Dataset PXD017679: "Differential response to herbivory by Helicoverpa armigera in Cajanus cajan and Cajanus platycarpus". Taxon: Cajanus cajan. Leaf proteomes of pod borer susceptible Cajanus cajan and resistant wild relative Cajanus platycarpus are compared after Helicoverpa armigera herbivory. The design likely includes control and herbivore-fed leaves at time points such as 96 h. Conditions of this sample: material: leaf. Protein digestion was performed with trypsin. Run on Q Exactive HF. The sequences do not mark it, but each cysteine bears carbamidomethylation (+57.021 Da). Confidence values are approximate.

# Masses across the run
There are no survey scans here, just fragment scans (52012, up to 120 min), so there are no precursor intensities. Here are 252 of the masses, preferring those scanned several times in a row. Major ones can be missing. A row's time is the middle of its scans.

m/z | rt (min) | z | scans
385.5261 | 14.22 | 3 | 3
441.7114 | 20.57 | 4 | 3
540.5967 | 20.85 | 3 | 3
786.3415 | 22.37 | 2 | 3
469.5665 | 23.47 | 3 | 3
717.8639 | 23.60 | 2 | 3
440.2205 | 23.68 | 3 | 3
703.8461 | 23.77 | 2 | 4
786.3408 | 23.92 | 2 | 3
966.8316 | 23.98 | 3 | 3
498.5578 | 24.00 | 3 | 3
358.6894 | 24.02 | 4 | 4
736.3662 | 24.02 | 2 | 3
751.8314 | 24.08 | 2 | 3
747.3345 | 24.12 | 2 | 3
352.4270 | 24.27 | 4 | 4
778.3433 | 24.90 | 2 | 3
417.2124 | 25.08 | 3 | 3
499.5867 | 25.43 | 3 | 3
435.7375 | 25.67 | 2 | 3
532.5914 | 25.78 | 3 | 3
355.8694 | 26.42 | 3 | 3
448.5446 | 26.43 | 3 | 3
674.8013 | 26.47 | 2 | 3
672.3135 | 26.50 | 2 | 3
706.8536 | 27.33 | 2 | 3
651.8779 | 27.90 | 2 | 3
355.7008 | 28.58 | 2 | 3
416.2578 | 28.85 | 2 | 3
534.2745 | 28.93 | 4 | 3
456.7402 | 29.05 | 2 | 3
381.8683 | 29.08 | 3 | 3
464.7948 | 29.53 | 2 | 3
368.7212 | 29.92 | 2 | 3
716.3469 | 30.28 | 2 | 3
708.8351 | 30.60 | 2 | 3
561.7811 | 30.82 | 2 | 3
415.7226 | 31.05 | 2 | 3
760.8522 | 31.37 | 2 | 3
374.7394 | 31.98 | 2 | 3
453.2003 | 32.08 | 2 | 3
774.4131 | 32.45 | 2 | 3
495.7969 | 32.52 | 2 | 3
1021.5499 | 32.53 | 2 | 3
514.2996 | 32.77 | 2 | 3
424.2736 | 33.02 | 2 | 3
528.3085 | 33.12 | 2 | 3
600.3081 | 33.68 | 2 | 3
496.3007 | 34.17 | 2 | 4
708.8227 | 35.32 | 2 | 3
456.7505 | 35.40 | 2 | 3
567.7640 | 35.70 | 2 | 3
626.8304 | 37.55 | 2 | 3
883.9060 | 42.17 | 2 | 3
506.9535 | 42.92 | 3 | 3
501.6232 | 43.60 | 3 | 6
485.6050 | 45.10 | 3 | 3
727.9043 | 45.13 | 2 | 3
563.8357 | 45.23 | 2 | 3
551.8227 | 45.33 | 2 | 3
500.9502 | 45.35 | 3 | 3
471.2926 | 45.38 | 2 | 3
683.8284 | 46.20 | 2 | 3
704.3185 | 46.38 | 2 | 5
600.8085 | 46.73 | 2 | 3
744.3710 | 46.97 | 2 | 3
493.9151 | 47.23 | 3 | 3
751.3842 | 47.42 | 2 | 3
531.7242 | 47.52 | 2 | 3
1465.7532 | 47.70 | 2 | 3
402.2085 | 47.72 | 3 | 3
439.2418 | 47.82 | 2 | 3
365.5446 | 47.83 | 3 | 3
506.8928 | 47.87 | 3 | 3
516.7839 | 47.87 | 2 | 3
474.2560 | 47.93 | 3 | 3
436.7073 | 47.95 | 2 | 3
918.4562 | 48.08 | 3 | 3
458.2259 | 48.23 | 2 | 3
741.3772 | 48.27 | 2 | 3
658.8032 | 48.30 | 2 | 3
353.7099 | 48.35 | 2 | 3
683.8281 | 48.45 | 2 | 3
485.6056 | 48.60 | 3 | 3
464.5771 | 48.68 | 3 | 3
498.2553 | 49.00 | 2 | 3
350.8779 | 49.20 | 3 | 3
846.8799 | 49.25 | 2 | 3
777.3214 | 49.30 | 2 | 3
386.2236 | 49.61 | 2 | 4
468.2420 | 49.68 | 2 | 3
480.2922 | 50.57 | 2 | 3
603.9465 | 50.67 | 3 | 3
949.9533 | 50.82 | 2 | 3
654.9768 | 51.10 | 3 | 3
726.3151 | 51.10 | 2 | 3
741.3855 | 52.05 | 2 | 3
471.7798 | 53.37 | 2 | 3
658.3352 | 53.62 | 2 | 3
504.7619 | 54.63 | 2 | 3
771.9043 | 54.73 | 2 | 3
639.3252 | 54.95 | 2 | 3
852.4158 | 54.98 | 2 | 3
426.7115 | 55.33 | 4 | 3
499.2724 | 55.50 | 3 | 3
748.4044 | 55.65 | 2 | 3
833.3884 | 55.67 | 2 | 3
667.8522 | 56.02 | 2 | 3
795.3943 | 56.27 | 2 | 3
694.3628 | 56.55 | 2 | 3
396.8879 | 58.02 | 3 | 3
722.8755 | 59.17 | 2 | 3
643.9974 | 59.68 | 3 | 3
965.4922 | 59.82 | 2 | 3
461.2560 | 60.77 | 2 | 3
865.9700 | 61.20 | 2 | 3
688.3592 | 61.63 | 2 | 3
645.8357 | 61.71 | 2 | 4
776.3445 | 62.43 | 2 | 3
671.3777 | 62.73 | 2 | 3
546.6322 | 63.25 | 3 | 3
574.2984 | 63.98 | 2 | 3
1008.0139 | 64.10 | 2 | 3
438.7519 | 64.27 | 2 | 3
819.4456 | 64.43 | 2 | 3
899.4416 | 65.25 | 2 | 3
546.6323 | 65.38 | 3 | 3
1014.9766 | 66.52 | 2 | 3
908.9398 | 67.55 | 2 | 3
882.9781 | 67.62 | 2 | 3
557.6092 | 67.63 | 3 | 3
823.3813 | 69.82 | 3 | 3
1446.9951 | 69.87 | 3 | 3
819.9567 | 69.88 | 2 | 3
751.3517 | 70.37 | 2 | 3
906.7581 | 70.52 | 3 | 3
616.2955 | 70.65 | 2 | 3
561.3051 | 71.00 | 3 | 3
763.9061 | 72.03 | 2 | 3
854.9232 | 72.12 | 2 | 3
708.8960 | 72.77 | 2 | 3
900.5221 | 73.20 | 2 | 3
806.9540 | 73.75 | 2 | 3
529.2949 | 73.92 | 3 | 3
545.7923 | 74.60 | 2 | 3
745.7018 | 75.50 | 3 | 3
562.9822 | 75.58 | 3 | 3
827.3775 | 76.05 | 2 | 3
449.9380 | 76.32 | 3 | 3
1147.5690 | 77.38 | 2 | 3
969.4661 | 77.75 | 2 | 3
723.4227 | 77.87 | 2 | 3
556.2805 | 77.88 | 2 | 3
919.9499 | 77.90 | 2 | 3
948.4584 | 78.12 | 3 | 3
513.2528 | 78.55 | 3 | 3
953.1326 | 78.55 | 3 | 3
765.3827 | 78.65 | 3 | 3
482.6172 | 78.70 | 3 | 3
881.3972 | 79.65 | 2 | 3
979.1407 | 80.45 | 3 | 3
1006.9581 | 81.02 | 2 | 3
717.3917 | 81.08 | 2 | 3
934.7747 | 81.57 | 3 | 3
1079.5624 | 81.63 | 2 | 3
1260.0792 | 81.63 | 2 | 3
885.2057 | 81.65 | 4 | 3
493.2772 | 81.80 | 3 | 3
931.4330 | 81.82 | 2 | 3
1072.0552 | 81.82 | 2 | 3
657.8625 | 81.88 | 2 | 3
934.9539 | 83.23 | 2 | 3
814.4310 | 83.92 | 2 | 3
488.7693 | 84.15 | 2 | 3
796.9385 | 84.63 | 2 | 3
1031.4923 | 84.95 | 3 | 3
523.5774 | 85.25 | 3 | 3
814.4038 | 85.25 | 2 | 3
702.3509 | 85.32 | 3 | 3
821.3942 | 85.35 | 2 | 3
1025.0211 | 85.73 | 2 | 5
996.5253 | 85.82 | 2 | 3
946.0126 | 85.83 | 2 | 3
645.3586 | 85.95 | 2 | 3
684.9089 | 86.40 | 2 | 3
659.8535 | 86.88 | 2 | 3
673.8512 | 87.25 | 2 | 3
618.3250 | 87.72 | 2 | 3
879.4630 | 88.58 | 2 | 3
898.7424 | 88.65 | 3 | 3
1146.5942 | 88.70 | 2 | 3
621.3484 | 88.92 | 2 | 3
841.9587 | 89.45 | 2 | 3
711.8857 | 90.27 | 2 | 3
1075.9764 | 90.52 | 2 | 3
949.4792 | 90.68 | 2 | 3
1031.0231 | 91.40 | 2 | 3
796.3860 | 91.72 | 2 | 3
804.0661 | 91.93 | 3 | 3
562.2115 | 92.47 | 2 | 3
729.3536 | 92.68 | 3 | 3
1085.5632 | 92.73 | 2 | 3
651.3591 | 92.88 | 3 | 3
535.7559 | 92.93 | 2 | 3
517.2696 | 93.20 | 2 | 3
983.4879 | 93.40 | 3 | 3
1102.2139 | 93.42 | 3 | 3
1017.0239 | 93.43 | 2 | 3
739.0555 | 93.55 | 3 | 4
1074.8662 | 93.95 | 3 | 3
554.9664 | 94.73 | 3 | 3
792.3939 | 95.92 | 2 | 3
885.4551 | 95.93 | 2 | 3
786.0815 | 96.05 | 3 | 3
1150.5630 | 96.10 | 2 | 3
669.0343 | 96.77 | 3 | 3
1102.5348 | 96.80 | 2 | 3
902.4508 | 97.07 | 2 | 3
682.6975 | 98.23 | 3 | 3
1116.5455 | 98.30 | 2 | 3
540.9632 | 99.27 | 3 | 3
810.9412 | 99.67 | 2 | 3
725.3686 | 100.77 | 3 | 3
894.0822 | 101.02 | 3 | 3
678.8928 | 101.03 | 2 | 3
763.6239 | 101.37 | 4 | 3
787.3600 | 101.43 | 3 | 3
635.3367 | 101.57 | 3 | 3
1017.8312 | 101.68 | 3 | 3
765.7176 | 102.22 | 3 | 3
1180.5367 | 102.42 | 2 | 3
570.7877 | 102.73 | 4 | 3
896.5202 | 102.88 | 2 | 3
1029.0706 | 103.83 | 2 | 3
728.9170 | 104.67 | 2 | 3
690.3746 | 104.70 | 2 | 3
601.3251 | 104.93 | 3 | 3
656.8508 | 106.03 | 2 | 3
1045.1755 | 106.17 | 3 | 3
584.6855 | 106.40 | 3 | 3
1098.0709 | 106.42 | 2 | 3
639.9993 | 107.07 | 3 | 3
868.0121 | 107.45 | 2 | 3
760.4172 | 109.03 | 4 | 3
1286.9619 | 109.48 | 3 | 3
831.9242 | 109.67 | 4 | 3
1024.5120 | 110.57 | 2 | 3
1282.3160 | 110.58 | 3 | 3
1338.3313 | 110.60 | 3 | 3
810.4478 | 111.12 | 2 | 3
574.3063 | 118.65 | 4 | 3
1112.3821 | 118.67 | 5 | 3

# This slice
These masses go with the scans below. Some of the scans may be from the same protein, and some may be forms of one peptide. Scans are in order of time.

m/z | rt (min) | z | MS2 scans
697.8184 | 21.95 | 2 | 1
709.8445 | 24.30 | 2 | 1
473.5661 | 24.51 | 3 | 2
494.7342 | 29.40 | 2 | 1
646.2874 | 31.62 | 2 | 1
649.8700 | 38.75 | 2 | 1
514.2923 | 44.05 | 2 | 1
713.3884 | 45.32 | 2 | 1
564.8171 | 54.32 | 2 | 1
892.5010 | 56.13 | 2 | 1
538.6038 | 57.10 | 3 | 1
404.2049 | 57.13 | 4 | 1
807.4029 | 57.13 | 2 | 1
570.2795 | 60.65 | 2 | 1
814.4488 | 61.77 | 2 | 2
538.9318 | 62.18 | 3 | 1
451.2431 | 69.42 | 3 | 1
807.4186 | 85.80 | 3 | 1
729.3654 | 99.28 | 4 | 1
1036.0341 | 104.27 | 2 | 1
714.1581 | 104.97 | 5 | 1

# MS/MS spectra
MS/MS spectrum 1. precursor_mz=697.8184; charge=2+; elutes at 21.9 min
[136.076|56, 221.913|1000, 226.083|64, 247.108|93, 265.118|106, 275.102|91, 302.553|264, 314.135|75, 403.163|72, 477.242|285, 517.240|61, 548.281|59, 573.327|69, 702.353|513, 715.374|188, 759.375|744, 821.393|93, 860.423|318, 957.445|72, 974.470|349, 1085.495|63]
Best match: EYQNTGPGAGTSGR
Confidence in the match: probable
Identified fragments: 477.24 -> y5, 548.28 -> y6, 702.35 -> y8, 759.38 -> y9, 860.42 -> y10, 974.47 -> y11, 957.45 -> y11-17, 1085.50 -> y12-17, 275.10 -> b2-18, 403.16 -> b3-18, 265.12 -> a2, 136.08 -> Imm-Y

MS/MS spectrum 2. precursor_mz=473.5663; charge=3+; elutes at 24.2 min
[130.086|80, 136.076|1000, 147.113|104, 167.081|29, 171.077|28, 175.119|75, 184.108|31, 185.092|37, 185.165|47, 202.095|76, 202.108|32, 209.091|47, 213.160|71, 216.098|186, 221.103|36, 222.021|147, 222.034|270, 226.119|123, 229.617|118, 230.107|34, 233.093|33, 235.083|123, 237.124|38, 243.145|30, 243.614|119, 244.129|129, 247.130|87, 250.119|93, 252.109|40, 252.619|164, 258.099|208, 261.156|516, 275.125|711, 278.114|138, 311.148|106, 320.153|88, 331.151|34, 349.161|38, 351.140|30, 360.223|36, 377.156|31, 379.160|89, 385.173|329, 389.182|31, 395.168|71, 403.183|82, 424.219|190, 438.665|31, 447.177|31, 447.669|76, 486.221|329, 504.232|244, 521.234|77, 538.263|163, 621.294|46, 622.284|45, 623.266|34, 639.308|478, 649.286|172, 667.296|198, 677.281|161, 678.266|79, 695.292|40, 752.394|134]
Best match: HHQTYITNYNK
Confidence in the match: secure
Identified fragments: 147.11 -> y1, 261.16 -> y2, 424.22 -> y3, 538.26 -> y4, 639.31 -> y5, 752.39 -> y6, 275.13 -> b2, 403.18 -> b3, 202.10 -> b3^2, 504.23 -> b4, 252.62 -> b4^2, 667.30 -> b5, 130.09 -> y1-17, 243.15 -> y2-18, 244.13 -> y2-17, 521.23 -> y4-17, 621.29 -> y5-18, 622.28 -> y5-17, 385.17 -> b3-18, 486.22 -> b4-18, 243.61 -> b4-18^2, 649.29 -> b5-18, 247.13 -> a2, 216.10 -> int TN, 250.12 -> int NY-28, 278.11 -> int NY, 379.16 -> int TNY, 136.08 -> Imm-Y

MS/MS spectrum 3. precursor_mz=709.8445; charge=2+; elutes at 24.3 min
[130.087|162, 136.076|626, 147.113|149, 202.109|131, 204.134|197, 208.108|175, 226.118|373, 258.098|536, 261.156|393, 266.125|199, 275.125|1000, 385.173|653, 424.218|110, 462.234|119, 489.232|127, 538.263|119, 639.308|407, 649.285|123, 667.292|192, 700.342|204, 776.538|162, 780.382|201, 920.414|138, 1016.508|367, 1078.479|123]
Same neutral mass as scan 2, at another charge and at about the same time. The peaks in common include that scan's b2, b5, y1, y2, y3, y4 and y5.
Best match: HHQTYITNYNK
Confidence in the match: secure
Identified fragments: 147.11 -> y1, 261.16 -> y2, 424.22 -> y3, 538.26 -> y4, 639.31 -> y5, 1016.51 -> y8, 275.13 -> b2, 667.29 -> b5, 780.38 -> b6, 130.09 -> y1-17, 385.17 -> b3-18, 649.29 -> b5-18, 489.23 -> b8-18^2, 266.13 -> int HQ, 136.08 -> Imm-Y

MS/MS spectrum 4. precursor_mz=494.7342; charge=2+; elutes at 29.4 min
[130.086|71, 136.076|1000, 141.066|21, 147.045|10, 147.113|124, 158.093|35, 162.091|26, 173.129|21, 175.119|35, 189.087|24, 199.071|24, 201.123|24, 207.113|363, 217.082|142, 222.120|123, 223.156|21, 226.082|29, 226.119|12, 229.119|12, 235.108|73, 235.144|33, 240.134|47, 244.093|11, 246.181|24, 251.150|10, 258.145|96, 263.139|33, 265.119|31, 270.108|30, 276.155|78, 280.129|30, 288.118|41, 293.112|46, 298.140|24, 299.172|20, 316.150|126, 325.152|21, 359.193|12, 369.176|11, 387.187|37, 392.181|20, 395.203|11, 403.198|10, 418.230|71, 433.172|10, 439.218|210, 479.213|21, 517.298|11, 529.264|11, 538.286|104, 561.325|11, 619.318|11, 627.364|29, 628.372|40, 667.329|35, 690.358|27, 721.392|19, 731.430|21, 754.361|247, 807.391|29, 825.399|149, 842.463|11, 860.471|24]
Best match: YASEVYEK
Confidence in the match: secure
Identified fragments: 147.11 -> y1, 276.16 -> y2, 439.22 -> y3, 538.29 -> y4, 667.33 -> y5, 754.36 -> y6, 825.40 -> y7, 235.11 -> b2, 130.09 -> y1-17, 258.15 -> y2-18, 807.39 -> y7-18, 433.17 -> b4-18, 207.11 -> a2, 189.09 -> int SE-28, 199.07 -> int SE-18, 201.12 -> int EV-28, 217.08 -> int SE, 229.12 -> int EV, 235.14 -> int VY-28, 263.14 -> int VY, 265.12 -> int YE-28, 270.11 -> int ASE-18, 288.12 -> int ASE, 293.11 -> int YE, 298.14 -> int SEV-18, 316.15 -> int SEV, 387.19 -> int ASEV, 392.18 -> int EVY, 479.21 -> int SEVY, 136.08 -> Imm-Y
Another precursor seems to contribute: KEGIVSEVK (2+), giving 246.18 -> y2, 561.33 -> y5, 731.43 -> y7, 842.46 -> b8, 860.47 -> y8

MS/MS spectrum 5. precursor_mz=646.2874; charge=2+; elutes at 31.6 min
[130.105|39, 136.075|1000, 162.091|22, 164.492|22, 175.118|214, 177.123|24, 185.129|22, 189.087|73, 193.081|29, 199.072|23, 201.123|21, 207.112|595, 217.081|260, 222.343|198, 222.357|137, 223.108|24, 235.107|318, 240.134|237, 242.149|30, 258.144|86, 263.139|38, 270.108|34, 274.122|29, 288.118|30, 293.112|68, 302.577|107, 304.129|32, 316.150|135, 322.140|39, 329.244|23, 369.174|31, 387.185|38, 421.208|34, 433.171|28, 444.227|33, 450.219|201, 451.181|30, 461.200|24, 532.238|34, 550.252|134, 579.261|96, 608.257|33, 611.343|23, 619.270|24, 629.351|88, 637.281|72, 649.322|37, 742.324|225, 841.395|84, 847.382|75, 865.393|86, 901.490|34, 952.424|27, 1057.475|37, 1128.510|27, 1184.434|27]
Against scan 4, this peptide measures about 303.11 Da heavier. Shared peaks include scan 4's b2. Shifted by that mass: scan 4's y1 to 450.22 (y4 here), y2 to 579.26 (y5 here), y3 to 742.32 (y6 here), y4 to 841.40 (y7 here), y6 to 1057.48 (y9 here).
Best match: YASEVYEKESS
Confidence in the match: secure
Identified fragments: 193.08 -> y2, 450.22 -> y4, 579.26 -> y5, 742.32 -> y6, 841.40 -> y7, 1057.48 -> y9, 1128.51 -> y10, 235.11 -> b2, 322.14 -> b3, 451.18 -> b4, 550.25 -> b5, 304.13 -> b3-18, 433.17 -> b4-18, 532.24 -> b5-18, 207.11 -> a2, 637.28 -> parent-18^2, 189.09 -> int SE-28, 199.07 -> int SE-18, 217.08 -> int SE, 240.13 -> int EK-18, 258.14 -> int EK, 263.14 -> int VY, 270.11 -> int ASE-18, 288.12 -> int ASE, 293.11 -> int YE, 316.15 -> int SEV, 369.17 -> int EKE-18, 387.19 -> int EKE, 421.21 -> int YEK, 136.08 -> Imm-Y

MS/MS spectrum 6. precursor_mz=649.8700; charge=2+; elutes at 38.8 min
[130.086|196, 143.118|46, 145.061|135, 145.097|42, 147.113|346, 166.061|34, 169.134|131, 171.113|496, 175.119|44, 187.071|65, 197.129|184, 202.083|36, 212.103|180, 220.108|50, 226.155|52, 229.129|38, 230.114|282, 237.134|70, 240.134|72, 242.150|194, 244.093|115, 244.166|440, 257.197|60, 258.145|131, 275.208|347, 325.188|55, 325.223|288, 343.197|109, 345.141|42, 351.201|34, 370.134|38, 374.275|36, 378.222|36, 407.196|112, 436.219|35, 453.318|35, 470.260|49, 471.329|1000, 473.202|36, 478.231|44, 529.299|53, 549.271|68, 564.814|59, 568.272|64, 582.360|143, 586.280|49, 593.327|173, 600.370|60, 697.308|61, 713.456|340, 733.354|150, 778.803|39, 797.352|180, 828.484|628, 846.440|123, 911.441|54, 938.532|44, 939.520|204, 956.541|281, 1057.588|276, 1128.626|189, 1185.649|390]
Best match: IGATQDLEPVKK
Confidence in the match: secure
Identified fragments: 147.11 -> y1, 275.21 -> y2, 374.28 -> y3, 471.33 -> y4, 600.37 -> y5, 713.46 -> y6, 828.48 -> y7, 956.54 -> y8, 1057.59 -> y9, 529.30 -> y9^2, 1128.63 -> y10, 564.81 -> y10^2, 1185.65 -> y11, 593.33 -> y11^2, 171.11 -> b2, 242.15 -> b3, 343.20 -> b4, 586.28 -> b6, 130.09 -> y1-17, 257.20 -> y2-18, 453.32 -> y4-18, 582.36 -> y5-18, 938.53 -> y8-18, 939.52 -> y8-17, 470.26 -> y8-17^2, 325.19 -> b4-18, 568.27 -> b6-18, 143.12 -> a2, 169.13 -> int PV-28, 197.13 -> int PV, 212.10 -> int TQ-18, 230.11 -> int TQ, 244.09 -> int QD, 325.22 -> int PVK, 345.14 -> int TQD

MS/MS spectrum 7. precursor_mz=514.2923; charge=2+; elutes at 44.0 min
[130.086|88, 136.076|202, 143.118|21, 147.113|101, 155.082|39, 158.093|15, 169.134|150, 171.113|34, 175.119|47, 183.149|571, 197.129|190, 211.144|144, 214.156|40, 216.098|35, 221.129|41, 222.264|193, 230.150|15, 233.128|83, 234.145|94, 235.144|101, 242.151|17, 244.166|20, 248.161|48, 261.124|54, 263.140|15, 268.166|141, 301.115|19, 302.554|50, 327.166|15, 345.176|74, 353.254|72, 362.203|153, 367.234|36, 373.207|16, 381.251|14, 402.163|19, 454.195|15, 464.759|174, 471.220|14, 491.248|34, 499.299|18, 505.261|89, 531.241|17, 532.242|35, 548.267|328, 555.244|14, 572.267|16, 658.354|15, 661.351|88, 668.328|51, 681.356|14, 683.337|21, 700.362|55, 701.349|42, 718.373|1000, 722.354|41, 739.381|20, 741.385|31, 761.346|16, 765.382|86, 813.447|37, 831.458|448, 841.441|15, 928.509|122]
Best match: none found

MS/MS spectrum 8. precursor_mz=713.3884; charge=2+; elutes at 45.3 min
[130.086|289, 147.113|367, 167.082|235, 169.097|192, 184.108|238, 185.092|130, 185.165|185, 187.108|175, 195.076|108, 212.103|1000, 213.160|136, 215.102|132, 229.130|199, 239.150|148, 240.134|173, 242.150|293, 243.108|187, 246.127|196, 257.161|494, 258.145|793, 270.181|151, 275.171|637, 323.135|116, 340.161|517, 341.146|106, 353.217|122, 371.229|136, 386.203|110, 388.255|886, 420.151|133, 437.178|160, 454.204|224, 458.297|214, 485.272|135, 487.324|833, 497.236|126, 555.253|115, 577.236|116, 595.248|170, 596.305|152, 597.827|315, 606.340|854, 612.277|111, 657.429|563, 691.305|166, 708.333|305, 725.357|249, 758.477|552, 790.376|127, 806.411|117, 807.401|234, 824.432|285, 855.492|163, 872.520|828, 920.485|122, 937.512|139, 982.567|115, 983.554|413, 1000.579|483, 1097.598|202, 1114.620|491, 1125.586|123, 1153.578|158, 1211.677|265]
Best match: VDPNQNTGIVIQK
Confidence in the match: secure
Identified fragments: 147.11 -> y1, 275.17 -> y2, 388.26 -> y3, 487.32 -> y4, 657.43 -> y6, 758.48 -> y7, 872.52 -> y8, 1000.58 -> y9, 1114.62 -> y10, 1211.68 -> y11, 606.34 -> y11^2, 215.10 -> b2, 130.09 -> y1-17, 257.16 -> y2-18, 258.15 -> y2-17, 371.23 -> y3-17, 855.49 -> y8-17, 982.57 -> y9-18, 983.55 -> y9-17, 1097.60 -> y10-17, 597.83 -> y11-17^2, 187.11 -> a2, 184.11 -> int PN-28, 185.17 -> int IV-28, 212.10 -> int PN, 213.16 -> int IV, 242.15 -> int IQ, 243.11 -> int NQ, 270.18 -> int GIV, 340.16 -> int PNQ, 386.20 -> int NTGI, 454.20 -> int PNQN, 555.25 -> int PNQNT, 612.28 -> int PNQNTG

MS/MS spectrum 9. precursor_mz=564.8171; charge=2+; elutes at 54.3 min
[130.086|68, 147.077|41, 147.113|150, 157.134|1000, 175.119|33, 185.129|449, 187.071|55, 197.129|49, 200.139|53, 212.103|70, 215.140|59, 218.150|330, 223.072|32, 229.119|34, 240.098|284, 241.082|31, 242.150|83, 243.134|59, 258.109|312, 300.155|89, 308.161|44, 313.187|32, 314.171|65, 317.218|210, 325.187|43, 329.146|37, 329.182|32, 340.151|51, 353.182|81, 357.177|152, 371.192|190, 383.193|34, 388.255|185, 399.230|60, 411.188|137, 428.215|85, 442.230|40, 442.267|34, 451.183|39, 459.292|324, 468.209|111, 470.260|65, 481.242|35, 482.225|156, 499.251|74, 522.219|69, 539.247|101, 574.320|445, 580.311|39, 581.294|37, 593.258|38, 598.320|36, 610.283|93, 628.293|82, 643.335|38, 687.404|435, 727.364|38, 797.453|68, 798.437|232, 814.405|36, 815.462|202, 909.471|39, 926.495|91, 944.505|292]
Best match: ALEQLDAAVAK
Confidence in the match: secure
Identified fragments: 147.11 -> y1, 218.15 -> y2, 317.22 -> y3, 388.26 -> y4, 459.29 -> y5, 574.32 -> y6, 687.40 -> y7, 815.46 -> y8, 944.51 -> y9, 185.13 -> b2, 314.17 -> b3, 442.23 -> b4, 130.09 -> y1-17, 200.14 -> y2-18, 442.27 -> y5-17, 797.45 -> y8-18, 798.44 -> y8-17, 399.23 -> y8-18^2, 926.50 -> y9-18, 157.13 -> a2, 187.07 -> int DA, 215.14 -> int LE-28, 229.12 -> int LD, 240.10 -> int EQ-18, 242.15 -> int QL, 243.13 -> int LE, 258.11 -> int EQ, 300.16 -> int LDA, 313.19 -> int AAVA, 353.18 -> int LEQ-18, 357.18 -> int QLD, 371.19 -> int LEQ, 428.22 -> int QLDA

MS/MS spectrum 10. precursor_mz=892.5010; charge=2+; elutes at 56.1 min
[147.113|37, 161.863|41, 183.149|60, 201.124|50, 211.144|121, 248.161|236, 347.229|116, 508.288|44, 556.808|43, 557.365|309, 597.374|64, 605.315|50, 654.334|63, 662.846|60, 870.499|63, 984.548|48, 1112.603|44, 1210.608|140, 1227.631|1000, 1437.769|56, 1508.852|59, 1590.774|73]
Best match: RLVVETTANQDPLVTK
Confidence in the match: secure
Identified fragments: 147.11 -> y1, 248.16 -> y2, 347.23 -> y3, 557.37 -> y5, 597.37 -> b5, 870.50 -> b8, 984.55 -> b9, 1112.60 -> b10, 556.81 -> b10^2, 1227.63 -> b11, 662.85 -> b12^2, 1437.77 -> b13, 1210.61 -> b11-17, 605.32 -> b11-18^2, 654.33 -> b12-17^2, 183.15 -> int PL-28, 201.12 -> int VT, 211.14 -> int PL

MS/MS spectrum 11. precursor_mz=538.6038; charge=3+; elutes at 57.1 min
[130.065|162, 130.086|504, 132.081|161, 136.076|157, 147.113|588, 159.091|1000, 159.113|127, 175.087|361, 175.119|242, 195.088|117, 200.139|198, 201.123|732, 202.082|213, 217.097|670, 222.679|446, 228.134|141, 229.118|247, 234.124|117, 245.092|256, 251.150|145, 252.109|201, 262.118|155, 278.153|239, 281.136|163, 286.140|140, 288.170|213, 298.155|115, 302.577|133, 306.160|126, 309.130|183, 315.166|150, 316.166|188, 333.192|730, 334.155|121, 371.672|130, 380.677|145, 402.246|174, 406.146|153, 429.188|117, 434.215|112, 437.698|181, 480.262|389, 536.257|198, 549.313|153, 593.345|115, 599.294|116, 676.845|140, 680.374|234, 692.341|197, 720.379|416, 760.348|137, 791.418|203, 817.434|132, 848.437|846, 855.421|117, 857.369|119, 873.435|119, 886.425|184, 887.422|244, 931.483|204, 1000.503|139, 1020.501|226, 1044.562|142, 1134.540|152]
Best match: FNGGGHINHSIFWK
Confidence in the match: secure
Identified fragments: 147.11 -> y1, 333.19 -> y2, 480.26 -> y3, 593.35 -> y4, 680.37 -> y5, 817.43 -> y6, 931.48 -> y7, 1044.56 -> y8, 676.85 -> y12^2, 262.12 -> b2, 1134.54 -> b11, 130.09 -> y1-17, 316.17 -> y2-17, 245.09 -> b2-17, 234.12 -> a2, 252.11 -> int GGH, 309.13 -> int GGGH, 159.09 -> Imm-W

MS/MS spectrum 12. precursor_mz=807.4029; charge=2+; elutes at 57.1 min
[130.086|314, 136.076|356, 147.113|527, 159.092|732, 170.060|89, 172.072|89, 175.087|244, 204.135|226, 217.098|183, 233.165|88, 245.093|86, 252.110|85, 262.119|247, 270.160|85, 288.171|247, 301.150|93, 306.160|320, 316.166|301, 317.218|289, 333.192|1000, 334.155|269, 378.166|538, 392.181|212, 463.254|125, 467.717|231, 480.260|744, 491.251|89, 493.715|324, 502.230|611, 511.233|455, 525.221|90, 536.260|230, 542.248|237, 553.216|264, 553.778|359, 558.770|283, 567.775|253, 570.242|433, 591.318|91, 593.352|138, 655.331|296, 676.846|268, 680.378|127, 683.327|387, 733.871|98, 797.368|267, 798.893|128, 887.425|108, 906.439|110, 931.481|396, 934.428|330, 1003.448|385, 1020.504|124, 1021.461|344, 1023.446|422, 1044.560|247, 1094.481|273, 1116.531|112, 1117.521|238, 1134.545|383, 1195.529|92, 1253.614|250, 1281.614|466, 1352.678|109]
Same neutral mass as scan 11, in a different charge state and at about the same time. Shared peaks include scan 11's b11, y1, y2, y3, y5, y7, y8 and y12^2.
Best match: FNGGGHINHSIFWK
Confidence in the match: secure
Identified fragments: 147.11 -> y1, 333.19 -> y2, 480.26 -> y3, 680.38 -> y5, 931.48 -> y7, 1044.56 -> y8, 591.32 -> y9^2, 1352.68 -> y12, 676.85 -> y12^2, 733.87 -> y13^2, 262.12 -> b2, 570.24 -> b6, 683.33 -> b7, 797.37 -> b8, 934.43 -> b9, 467.72 -> b9^2, 1021.46 -> b10, 511.23 -> b10^2, 1134.55 -> b11, 567.78 -> b11^2, 1281.61 -> b12, 130.09 -> y1-17, 316.17 -> y2-17, 245.09 -> b2-17, 553.22 -> b6-17, 1003.45 -> b10-18, 502.23 -> b10-18^2, 1116.53 -> b11-18, 1117.52 -> b11-17, 558.77 -> b11-18^2, 542.25 -> a6, 655.33 -> a7, 906.44 -> a9, 1253.61 -> a12, 798.89 -> parent-17^2, 172.07 -> int NG, 252.11 -> int NH, 306.16 -> int FW-28, 334.16 -> int FW, 159.09 -> Imm-W

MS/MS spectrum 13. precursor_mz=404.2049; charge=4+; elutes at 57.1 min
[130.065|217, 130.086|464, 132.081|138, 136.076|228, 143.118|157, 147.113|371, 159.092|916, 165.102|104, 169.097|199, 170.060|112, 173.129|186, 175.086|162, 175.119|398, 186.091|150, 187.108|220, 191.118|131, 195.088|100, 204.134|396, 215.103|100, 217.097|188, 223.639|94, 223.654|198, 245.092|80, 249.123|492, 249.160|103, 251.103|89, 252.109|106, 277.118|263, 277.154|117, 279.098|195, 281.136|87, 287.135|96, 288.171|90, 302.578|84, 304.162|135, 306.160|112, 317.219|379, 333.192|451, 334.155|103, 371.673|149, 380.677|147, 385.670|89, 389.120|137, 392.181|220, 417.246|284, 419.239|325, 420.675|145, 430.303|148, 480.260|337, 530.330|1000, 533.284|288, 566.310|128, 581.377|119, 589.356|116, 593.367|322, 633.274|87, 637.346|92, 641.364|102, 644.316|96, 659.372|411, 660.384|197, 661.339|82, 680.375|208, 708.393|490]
Same neutral mass as scan 12, at another charge and at about the same time. Recurring here: scan 12's y1, y2, y3 and y5.
Best match: FNGGGHINHSIFWK
Confidence in the match: probable
Identified fragments: 147.11 -> y1, 333.19 -> y2, 480.26 -> y3, 680.38 -> y5, 130.09 -> y1-17, 245.09 -> b2-17, 252.11 -> int GGH, 159.09 -> Imm-W

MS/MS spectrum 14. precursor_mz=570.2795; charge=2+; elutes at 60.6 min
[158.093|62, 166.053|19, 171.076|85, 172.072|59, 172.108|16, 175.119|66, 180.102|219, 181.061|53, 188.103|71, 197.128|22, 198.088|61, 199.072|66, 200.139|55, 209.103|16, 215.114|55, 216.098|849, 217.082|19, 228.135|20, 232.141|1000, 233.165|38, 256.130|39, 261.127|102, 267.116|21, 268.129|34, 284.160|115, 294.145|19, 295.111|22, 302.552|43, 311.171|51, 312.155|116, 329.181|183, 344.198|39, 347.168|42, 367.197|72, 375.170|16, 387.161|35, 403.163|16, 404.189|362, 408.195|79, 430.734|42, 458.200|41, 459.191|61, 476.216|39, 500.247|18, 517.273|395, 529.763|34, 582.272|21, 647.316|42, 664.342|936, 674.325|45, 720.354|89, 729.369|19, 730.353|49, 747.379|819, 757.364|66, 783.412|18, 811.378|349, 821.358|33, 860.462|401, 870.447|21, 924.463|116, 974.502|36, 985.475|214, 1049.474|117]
Best match: TNIM(ox)FLGDGR
Confidence in the match: secure
Identified fragments: 175.12 -> y1, 232.14 -> y2, 347.17 -> y3, 404.19 -> y4, 517.27 -> y5, 664.34 -> y6, 811.38 -> y7, 924.46 -> y8, 216.10 -> b2, 329.18 -> b3, 476.22 -> b4, 158.09 -> y1-17, 215.11 -> y2-17, 387.16 -> y4-17, 500.25 -> y5-17, 647.32 -> y6-17, 747.38 -> y7-64, 860.46 -> y8-64, 974.50 -> y9-64, 198.09 -> b2-18, 199.07 -> b2-17, 311.17 -> b3-18, 312.16 -> b3-17, 459.19 -> b4-17, 188.10 -> a2, 200.14 -> int NI-28, 228.14 -> int NI, 261.13 -> int IM(ox), 267.12 -> int M(ox)F-28, 295.11 -> int M(ox)F, 375.17 -> int NIM(ox), 408.20 -> int IM(ox)F

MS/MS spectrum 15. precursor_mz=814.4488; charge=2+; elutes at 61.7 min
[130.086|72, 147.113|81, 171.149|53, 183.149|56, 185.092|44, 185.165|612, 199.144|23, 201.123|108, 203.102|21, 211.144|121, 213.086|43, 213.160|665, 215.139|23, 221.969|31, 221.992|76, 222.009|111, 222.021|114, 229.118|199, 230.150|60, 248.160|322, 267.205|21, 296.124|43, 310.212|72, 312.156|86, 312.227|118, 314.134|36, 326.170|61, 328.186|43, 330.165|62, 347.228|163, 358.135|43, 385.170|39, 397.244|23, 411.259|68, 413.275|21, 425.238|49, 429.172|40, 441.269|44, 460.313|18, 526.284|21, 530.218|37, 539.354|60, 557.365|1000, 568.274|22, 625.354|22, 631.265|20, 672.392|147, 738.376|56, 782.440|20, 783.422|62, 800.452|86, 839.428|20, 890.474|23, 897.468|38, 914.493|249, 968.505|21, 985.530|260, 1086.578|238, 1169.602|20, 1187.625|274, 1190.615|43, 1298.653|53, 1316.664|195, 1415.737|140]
Compared with scan 10, the neutral mass is about 156.10 Da lighter. Recurring here: that scan's y1, y2, y3 and y5. Shifted by that mass: that scan's b5 to 441.27 (b4 here).
Best match: LVVETTANQDPLVTK
Confidence in the match: secure
Identified fragments: 147.11 -> y1, 248.16 -> y2, 347.23 -> y3, 460.31 -> y4, 557.37 -> y5, 672.39 -> y6, 800.45 -> y7, 914.49 -> y8, 985.53 -> y9, 1086.58 -> y10, 1187.63 -> y11, 1316.66 -> y12, 1415.74 -> y13, 213.16 -> b2, 312.23 -> b3, 441.27 -> b4, 130.09 -> y1-17, 230.15 -> y2-18, 539.35 -> y5-18, 782.44 -> y7-18, 783.42 -> y7-17, 897.47 -> y8-17, 968.51 -> y9-17, 1298.65 -> y12-18, 625.35 -> b6-18, 185.17 -> a2, 413.28 -> a4, 171.15 -> int VV-28, 183.15 -> int PL-28, 185.09 -> int DP-28, 199.14 -> int VV, 201.12 -> int VT, 203.10 -> int TT, 211.14 -> int PL, 213.09 -> int DP, 229.12 -> int VE, 310.21 -> int PLV, 312.16 -> int VET-18, 326.17 -> int DPL, 328.19 -> int VVE, 330.17 -> int VET, 358.14 -> int NQD, 411.26 -> int PLVT, 425.24 -> int DPLV, 429.17 -> int ANQD

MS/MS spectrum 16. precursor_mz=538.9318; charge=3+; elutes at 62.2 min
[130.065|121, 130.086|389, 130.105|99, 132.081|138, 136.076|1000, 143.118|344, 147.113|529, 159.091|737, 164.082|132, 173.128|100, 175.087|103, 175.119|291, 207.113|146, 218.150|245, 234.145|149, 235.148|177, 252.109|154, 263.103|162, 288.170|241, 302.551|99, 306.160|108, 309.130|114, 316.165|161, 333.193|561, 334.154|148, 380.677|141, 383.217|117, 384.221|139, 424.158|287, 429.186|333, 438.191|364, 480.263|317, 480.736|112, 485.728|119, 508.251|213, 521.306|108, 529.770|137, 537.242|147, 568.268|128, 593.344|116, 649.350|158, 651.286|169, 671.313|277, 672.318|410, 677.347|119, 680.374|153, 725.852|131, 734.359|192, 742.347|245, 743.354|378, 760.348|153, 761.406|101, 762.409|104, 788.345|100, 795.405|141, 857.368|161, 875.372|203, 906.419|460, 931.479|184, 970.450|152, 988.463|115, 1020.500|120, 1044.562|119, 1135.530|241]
Against scan 12, this peptide measures about 0.98 Da heavier. Recurring here: that scan's y1, y2, y3, y5, y7 and y8. Moved by the same mass, divided by the ion's charge: scan 12's b2 to 263.10, b11 to 1135.53, b11^2 to 568.27, y13^2 to 734.36.
Best match: FN(deam)GGGHINHSIFWK
Confidence in the match: secure
Identified fragments: 147.11 -> y1, 333.19 -> y2, 480.26 -> y3, 593.34 -> y4, 680.37 -> y5, 931.48 -> y7, 1044.56 -> y8, 734.36 -> y13^2, 263.10 -> b2, 1135.53 -> b11, 568.27 -> b11^2, 130.09 -> y1-17, 316.17 -> y2-17, 725.85 -> y13-17^2, 252.11 -> int GGH, 309.13 -> int GGGH, 159.09 -> Imm-W

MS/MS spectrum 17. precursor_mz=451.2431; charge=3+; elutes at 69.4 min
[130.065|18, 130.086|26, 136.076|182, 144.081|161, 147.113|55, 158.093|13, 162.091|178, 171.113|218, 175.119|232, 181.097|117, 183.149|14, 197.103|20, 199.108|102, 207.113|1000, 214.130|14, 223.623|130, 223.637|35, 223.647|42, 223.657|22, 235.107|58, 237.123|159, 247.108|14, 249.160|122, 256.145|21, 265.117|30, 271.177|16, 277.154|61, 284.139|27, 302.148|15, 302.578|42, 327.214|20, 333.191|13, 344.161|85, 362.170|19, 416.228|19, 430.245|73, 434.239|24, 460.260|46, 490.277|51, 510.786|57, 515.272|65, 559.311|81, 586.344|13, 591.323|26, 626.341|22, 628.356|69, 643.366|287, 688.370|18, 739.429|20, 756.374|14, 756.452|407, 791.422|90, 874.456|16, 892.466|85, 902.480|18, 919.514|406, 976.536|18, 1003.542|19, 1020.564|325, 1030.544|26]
Best match: SFPTYLGRPWK
Confidence in the match: secure
Identified fragments: 147.11 -> y1, 333.19 -> y2, 430.25 -> y3, 586.34 -> y4, 643.37 -> y5, 756.45 -> y6, 919.51 -> y7, 460.26 -> y7^2, 1020.56 -> y8, 510.79 -> y8^2, 559.31 -> y9^2, 235.11 -> b2, 130.09 -> y1-17, 626.34 -> y5-17, 739.43 -> y6-17, 902.48 -> y7-17, 1003.54 -> y8-17, 207.11 -> a2, 171.11 -> int LG, 181.10 -> int PT-18, 199.11 -> int PT, 214.13 -> int GR, 237.12 -> int TY-28, 247.11 -> int TY-18, 249.16 -> int YL-28, 256.15 -> int PW-28, 265.12 -> int TY, 277.15 -> int YL, 284.14 -> int PW, 327.21 -> int LGR, 344.16 -> int PTY-18, 362.17 -> int PTY, 490.28 -> int YLGR, 136.08 -> Imm-Y

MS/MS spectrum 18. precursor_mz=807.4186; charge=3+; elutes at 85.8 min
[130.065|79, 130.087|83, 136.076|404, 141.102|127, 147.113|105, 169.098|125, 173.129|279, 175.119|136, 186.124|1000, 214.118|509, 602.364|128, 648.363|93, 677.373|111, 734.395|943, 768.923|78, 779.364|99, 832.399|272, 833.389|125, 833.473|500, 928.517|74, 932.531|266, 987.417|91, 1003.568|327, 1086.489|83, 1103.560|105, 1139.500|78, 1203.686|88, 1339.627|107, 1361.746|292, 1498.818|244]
Best match: NVVDGSTTFHSATVAVVGGNFLAR picked at isotope +1
Confidence in the match: probable
Identified fragments: 175.12 -> y1, 677.37 -> y6, 734.40 -> y7, 932.53 -> y9, 1003.57 -> y10, 1203.69 -> y12, 1361.75 -> y14, 1498.82 -> y15, 1103.56 -> y22^2, 214.12 -> b2, 186.12 -> a2

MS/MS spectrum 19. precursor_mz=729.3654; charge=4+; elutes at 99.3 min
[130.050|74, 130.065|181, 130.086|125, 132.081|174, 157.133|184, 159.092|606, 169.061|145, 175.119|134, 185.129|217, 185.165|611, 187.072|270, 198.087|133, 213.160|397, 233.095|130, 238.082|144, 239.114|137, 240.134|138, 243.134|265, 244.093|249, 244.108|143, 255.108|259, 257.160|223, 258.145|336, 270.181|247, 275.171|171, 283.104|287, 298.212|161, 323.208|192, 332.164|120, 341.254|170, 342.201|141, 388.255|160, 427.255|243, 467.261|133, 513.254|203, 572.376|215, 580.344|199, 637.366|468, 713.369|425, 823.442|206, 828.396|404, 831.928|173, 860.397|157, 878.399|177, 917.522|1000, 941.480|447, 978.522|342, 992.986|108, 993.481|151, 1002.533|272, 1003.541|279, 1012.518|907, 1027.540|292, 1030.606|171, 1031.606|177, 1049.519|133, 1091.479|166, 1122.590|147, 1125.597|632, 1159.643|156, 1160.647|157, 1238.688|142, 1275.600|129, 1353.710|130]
Best match: EGGGEPPKGSLGWAIDTHFGSFDALIQK
Confidence in the match: probable
Identified fragments: 275.17 -> y2, 388.26 -> y3, 572.38 -> y5, 978.52 -> y9, 1125.60 -> y10, 831.93 -> y15^2, 187.07 -> b2, 244.09 -> b3, 130.09 -> y1-17, 257.16 -> y2-18, 258.15 -> y2-17, 169.06 -> b2-18, 283.10 -> b4-18, 878.40 -> b10-18, 298.21 -> int ALI, 323.21 -> int PPK, 467.26 -> int PPKGS, 580.34 -> int PPKGSL, 159.09 -> Imm-W
Another precursor seems to contribute: LVGVVSDYDLLALDSISGHGR (3+), giving 175.12 -> y1, 213.16 -> b2, 270.18 -> b3, 513.25 -> y5, 713.37 -> y7, 828.40 -> y8, 941.48 -> y9, 1012.52 -> y10, 1238.69 -> y12, 1353.71 -> y13

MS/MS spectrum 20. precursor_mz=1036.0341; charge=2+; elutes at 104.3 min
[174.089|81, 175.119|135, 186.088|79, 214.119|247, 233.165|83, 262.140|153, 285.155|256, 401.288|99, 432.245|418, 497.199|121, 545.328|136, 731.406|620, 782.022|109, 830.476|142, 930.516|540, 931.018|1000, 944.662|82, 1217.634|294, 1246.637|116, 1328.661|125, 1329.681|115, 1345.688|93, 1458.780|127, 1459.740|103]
Best match: VNAEGAALQGSGWVWLGLDK
Confidence in the match: secure
Identified fragments: 262.14 -> y2, 432.25 -> y4, 545.33 -> y5, 731.41 -> y6, 830.48 -> y7, 1217.63 -> y11, 1345.69 -> y12, 1458.78 -> y13, 214.12 -> b2, 285.16 -> b3, 1328.66 -> y12-17, 186.09 -> int NA

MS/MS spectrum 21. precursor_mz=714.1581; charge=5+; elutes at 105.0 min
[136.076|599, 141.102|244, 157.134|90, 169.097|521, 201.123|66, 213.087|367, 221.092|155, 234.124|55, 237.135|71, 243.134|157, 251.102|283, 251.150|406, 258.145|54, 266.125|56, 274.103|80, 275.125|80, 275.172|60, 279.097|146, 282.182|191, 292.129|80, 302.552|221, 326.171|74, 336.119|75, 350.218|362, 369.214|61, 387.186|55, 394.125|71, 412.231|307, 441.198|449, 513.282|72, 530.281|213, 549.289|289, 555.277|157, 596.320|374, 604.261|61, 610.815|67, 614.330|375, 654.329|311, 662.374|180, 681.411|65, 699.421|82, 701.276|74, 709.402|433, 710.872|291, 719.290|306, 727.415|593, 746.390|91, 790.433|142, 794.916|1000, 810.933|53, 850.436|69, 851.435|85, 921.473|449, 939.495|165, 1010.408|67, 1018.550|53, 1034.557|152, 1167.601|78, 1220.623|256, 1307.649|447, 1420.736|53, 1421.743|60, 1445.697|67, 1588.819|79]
Best match: LHVYTLPDLDYDYGALEPAISGEIMQLHHQK
Confidence in the match: secure
Identified fragments: 275.17 -> y2, 412.23 -> y3, 549.29 -> y4, 662.37 -> y5, 790.43 -> y6, 921.47 -> y7, 1034.56 -> y8, 1220.62 -> y10, 610.82 -> y10^2, 1307.65 -> y11, 654.33 -> y11^2, 1420.74 -> y12, 710.87 -> y12^2, 746.39 -> y13^2, 1588.82 -> y14, 794.92 -> y14^2, 530.28 -> y14^3, 251.15 -> b2, 350.22 -> b3, 513.28 -> b4, 614.33 -> b5, 727.42 -> b6, 939.50 -> b8, 1167.60 -> b10, 1445.70 -> b12, 258.15 -> y2-17, 850.44 -> y15-18^2, 596.32 -> b5-18, 709.40 -> b6-18, 699.42 -> a6, 141.10 -> int PA-28, 169.10 -> int PA, 201.12 -> int IS, 213.09 -> int PD, 221.09 -> int YG, 237.14 -> int HV, 243.13 -> int LE, 251.10 -> int DY-28, 266.13 -> int HQ, 274.10 -> int SGE, 275.13 -> int HH, 279.10 -> int DY, 282.18 -> int PAI, 292.13 -> int YGA, 326.17 -> int LPD, 336.12 -> int DYG, 369.21 -> int PAIS, 387.19 -> int ISGE, 394.13 -> int DYD, 441.20 -> int PDLD, 555.28 -> int PAISGE, 604.26 -> int PDLDY, 719.29 -> int PDLDYD, 136.08 -> Imm-Y, 1421.74 -> y12 isotope

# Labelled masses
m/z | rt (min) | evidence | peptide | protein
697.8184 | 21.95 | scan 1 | EYQNTGPGAGTSGR | Pectinesterase (A0A151RMA2)
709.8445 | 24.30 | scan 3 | HHQTYITNYNK | Superoxide dismutase (A0A151TQZ9)
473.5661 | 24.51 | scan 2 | HHQTYITNYNK | Superoxide dismutase (A0A151TQZ9)
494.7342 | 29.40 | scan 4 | YASEVYEK | Superoxide dismutase (A0A151TQZ9)
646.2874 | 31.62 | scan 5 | YASEVYEKESS | Superoxide dismutase (A0A151TQZ9)
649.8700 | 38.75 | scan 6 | IGATQDLEPVKK | Pectinesterase (A0A151RMA2)
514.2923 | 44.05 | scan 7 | not assigned | -
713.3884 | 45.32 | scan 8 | VDPNQNTGIVIQK | Pectinesterase (A0A151RMA2)
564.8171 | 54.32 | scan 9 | ALEQLDAAVAK | Superoxide dismutase (A0A151TQZ9)
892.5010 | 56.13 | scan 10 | RLVVETTANQDPLVTK | Superoxide dismutase (A0A151TQZ9)
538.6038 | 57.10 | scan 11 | FNGGGHINHSIFWK | Superoxide dismutase (A0A151TQZ9)
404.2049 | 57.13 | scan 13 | FNGGGHINHSIFWK | Superoxide dismutase (A0A151TQZ9)
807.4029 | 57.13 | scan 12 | FNGGGHINHSIFWK | Superoxide dismutase (A0A151TQZ9)
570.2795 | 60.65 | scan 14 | TNIM(ox)FLGDGR | Pectinesterase (A0A151RMA2)
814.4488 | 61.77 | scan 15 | LVVETTANQDPLVTK | Superoxide dismutase (A0A151TQZ9)
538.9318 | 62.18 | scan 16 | FN(deam)GGGHINHSIFWK | Superoxide dismutase (A0A151TQZ9)
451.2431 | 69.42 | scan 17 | SFPTYLGRPWK | Pectinesterase (A0A151RMA2)
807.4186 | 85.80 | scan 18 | NVVDGSTTFHSATVAVVGGNFLAR picked at isotope +1 | Pectinesterase (A0A151RMA2)
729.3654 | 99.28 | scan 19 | EGGGEPPKGSLGWAIDTHFGSFDALIQK | Superoxide dismutase (A0A151TQZ9)
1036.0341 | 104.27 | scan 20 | VNAEGAALQGSGWVWLGLDK | Superoxide dismutase (A0A151TQZ9)
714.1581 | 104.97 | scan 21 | LHVYTLPDLDYDYGALEPAISGEIMQLHHQK | Superoxide dismutase (A0A151TQZ9)

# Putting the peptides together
- Scans 1, 6, 8, 14, 17 and 18: 6 peptides of Pectinesterase (KK1_034912, A0A151RMA2). These scans cover residues 112-121, 131-154, 246-258, 261-283 and 320-333 of its 374 residues.
- Scans 2, 3, 4, 5, 9, 10, 11, 12, 13, 15, 16, 19, 20 and 21: 10 peptides of Superoxide dismutase (KK1_008669, A0A151TQZ9). These scans cover residues 39-91, 106-119, 126-173, 177-192 and 232-242 of its 242 residues.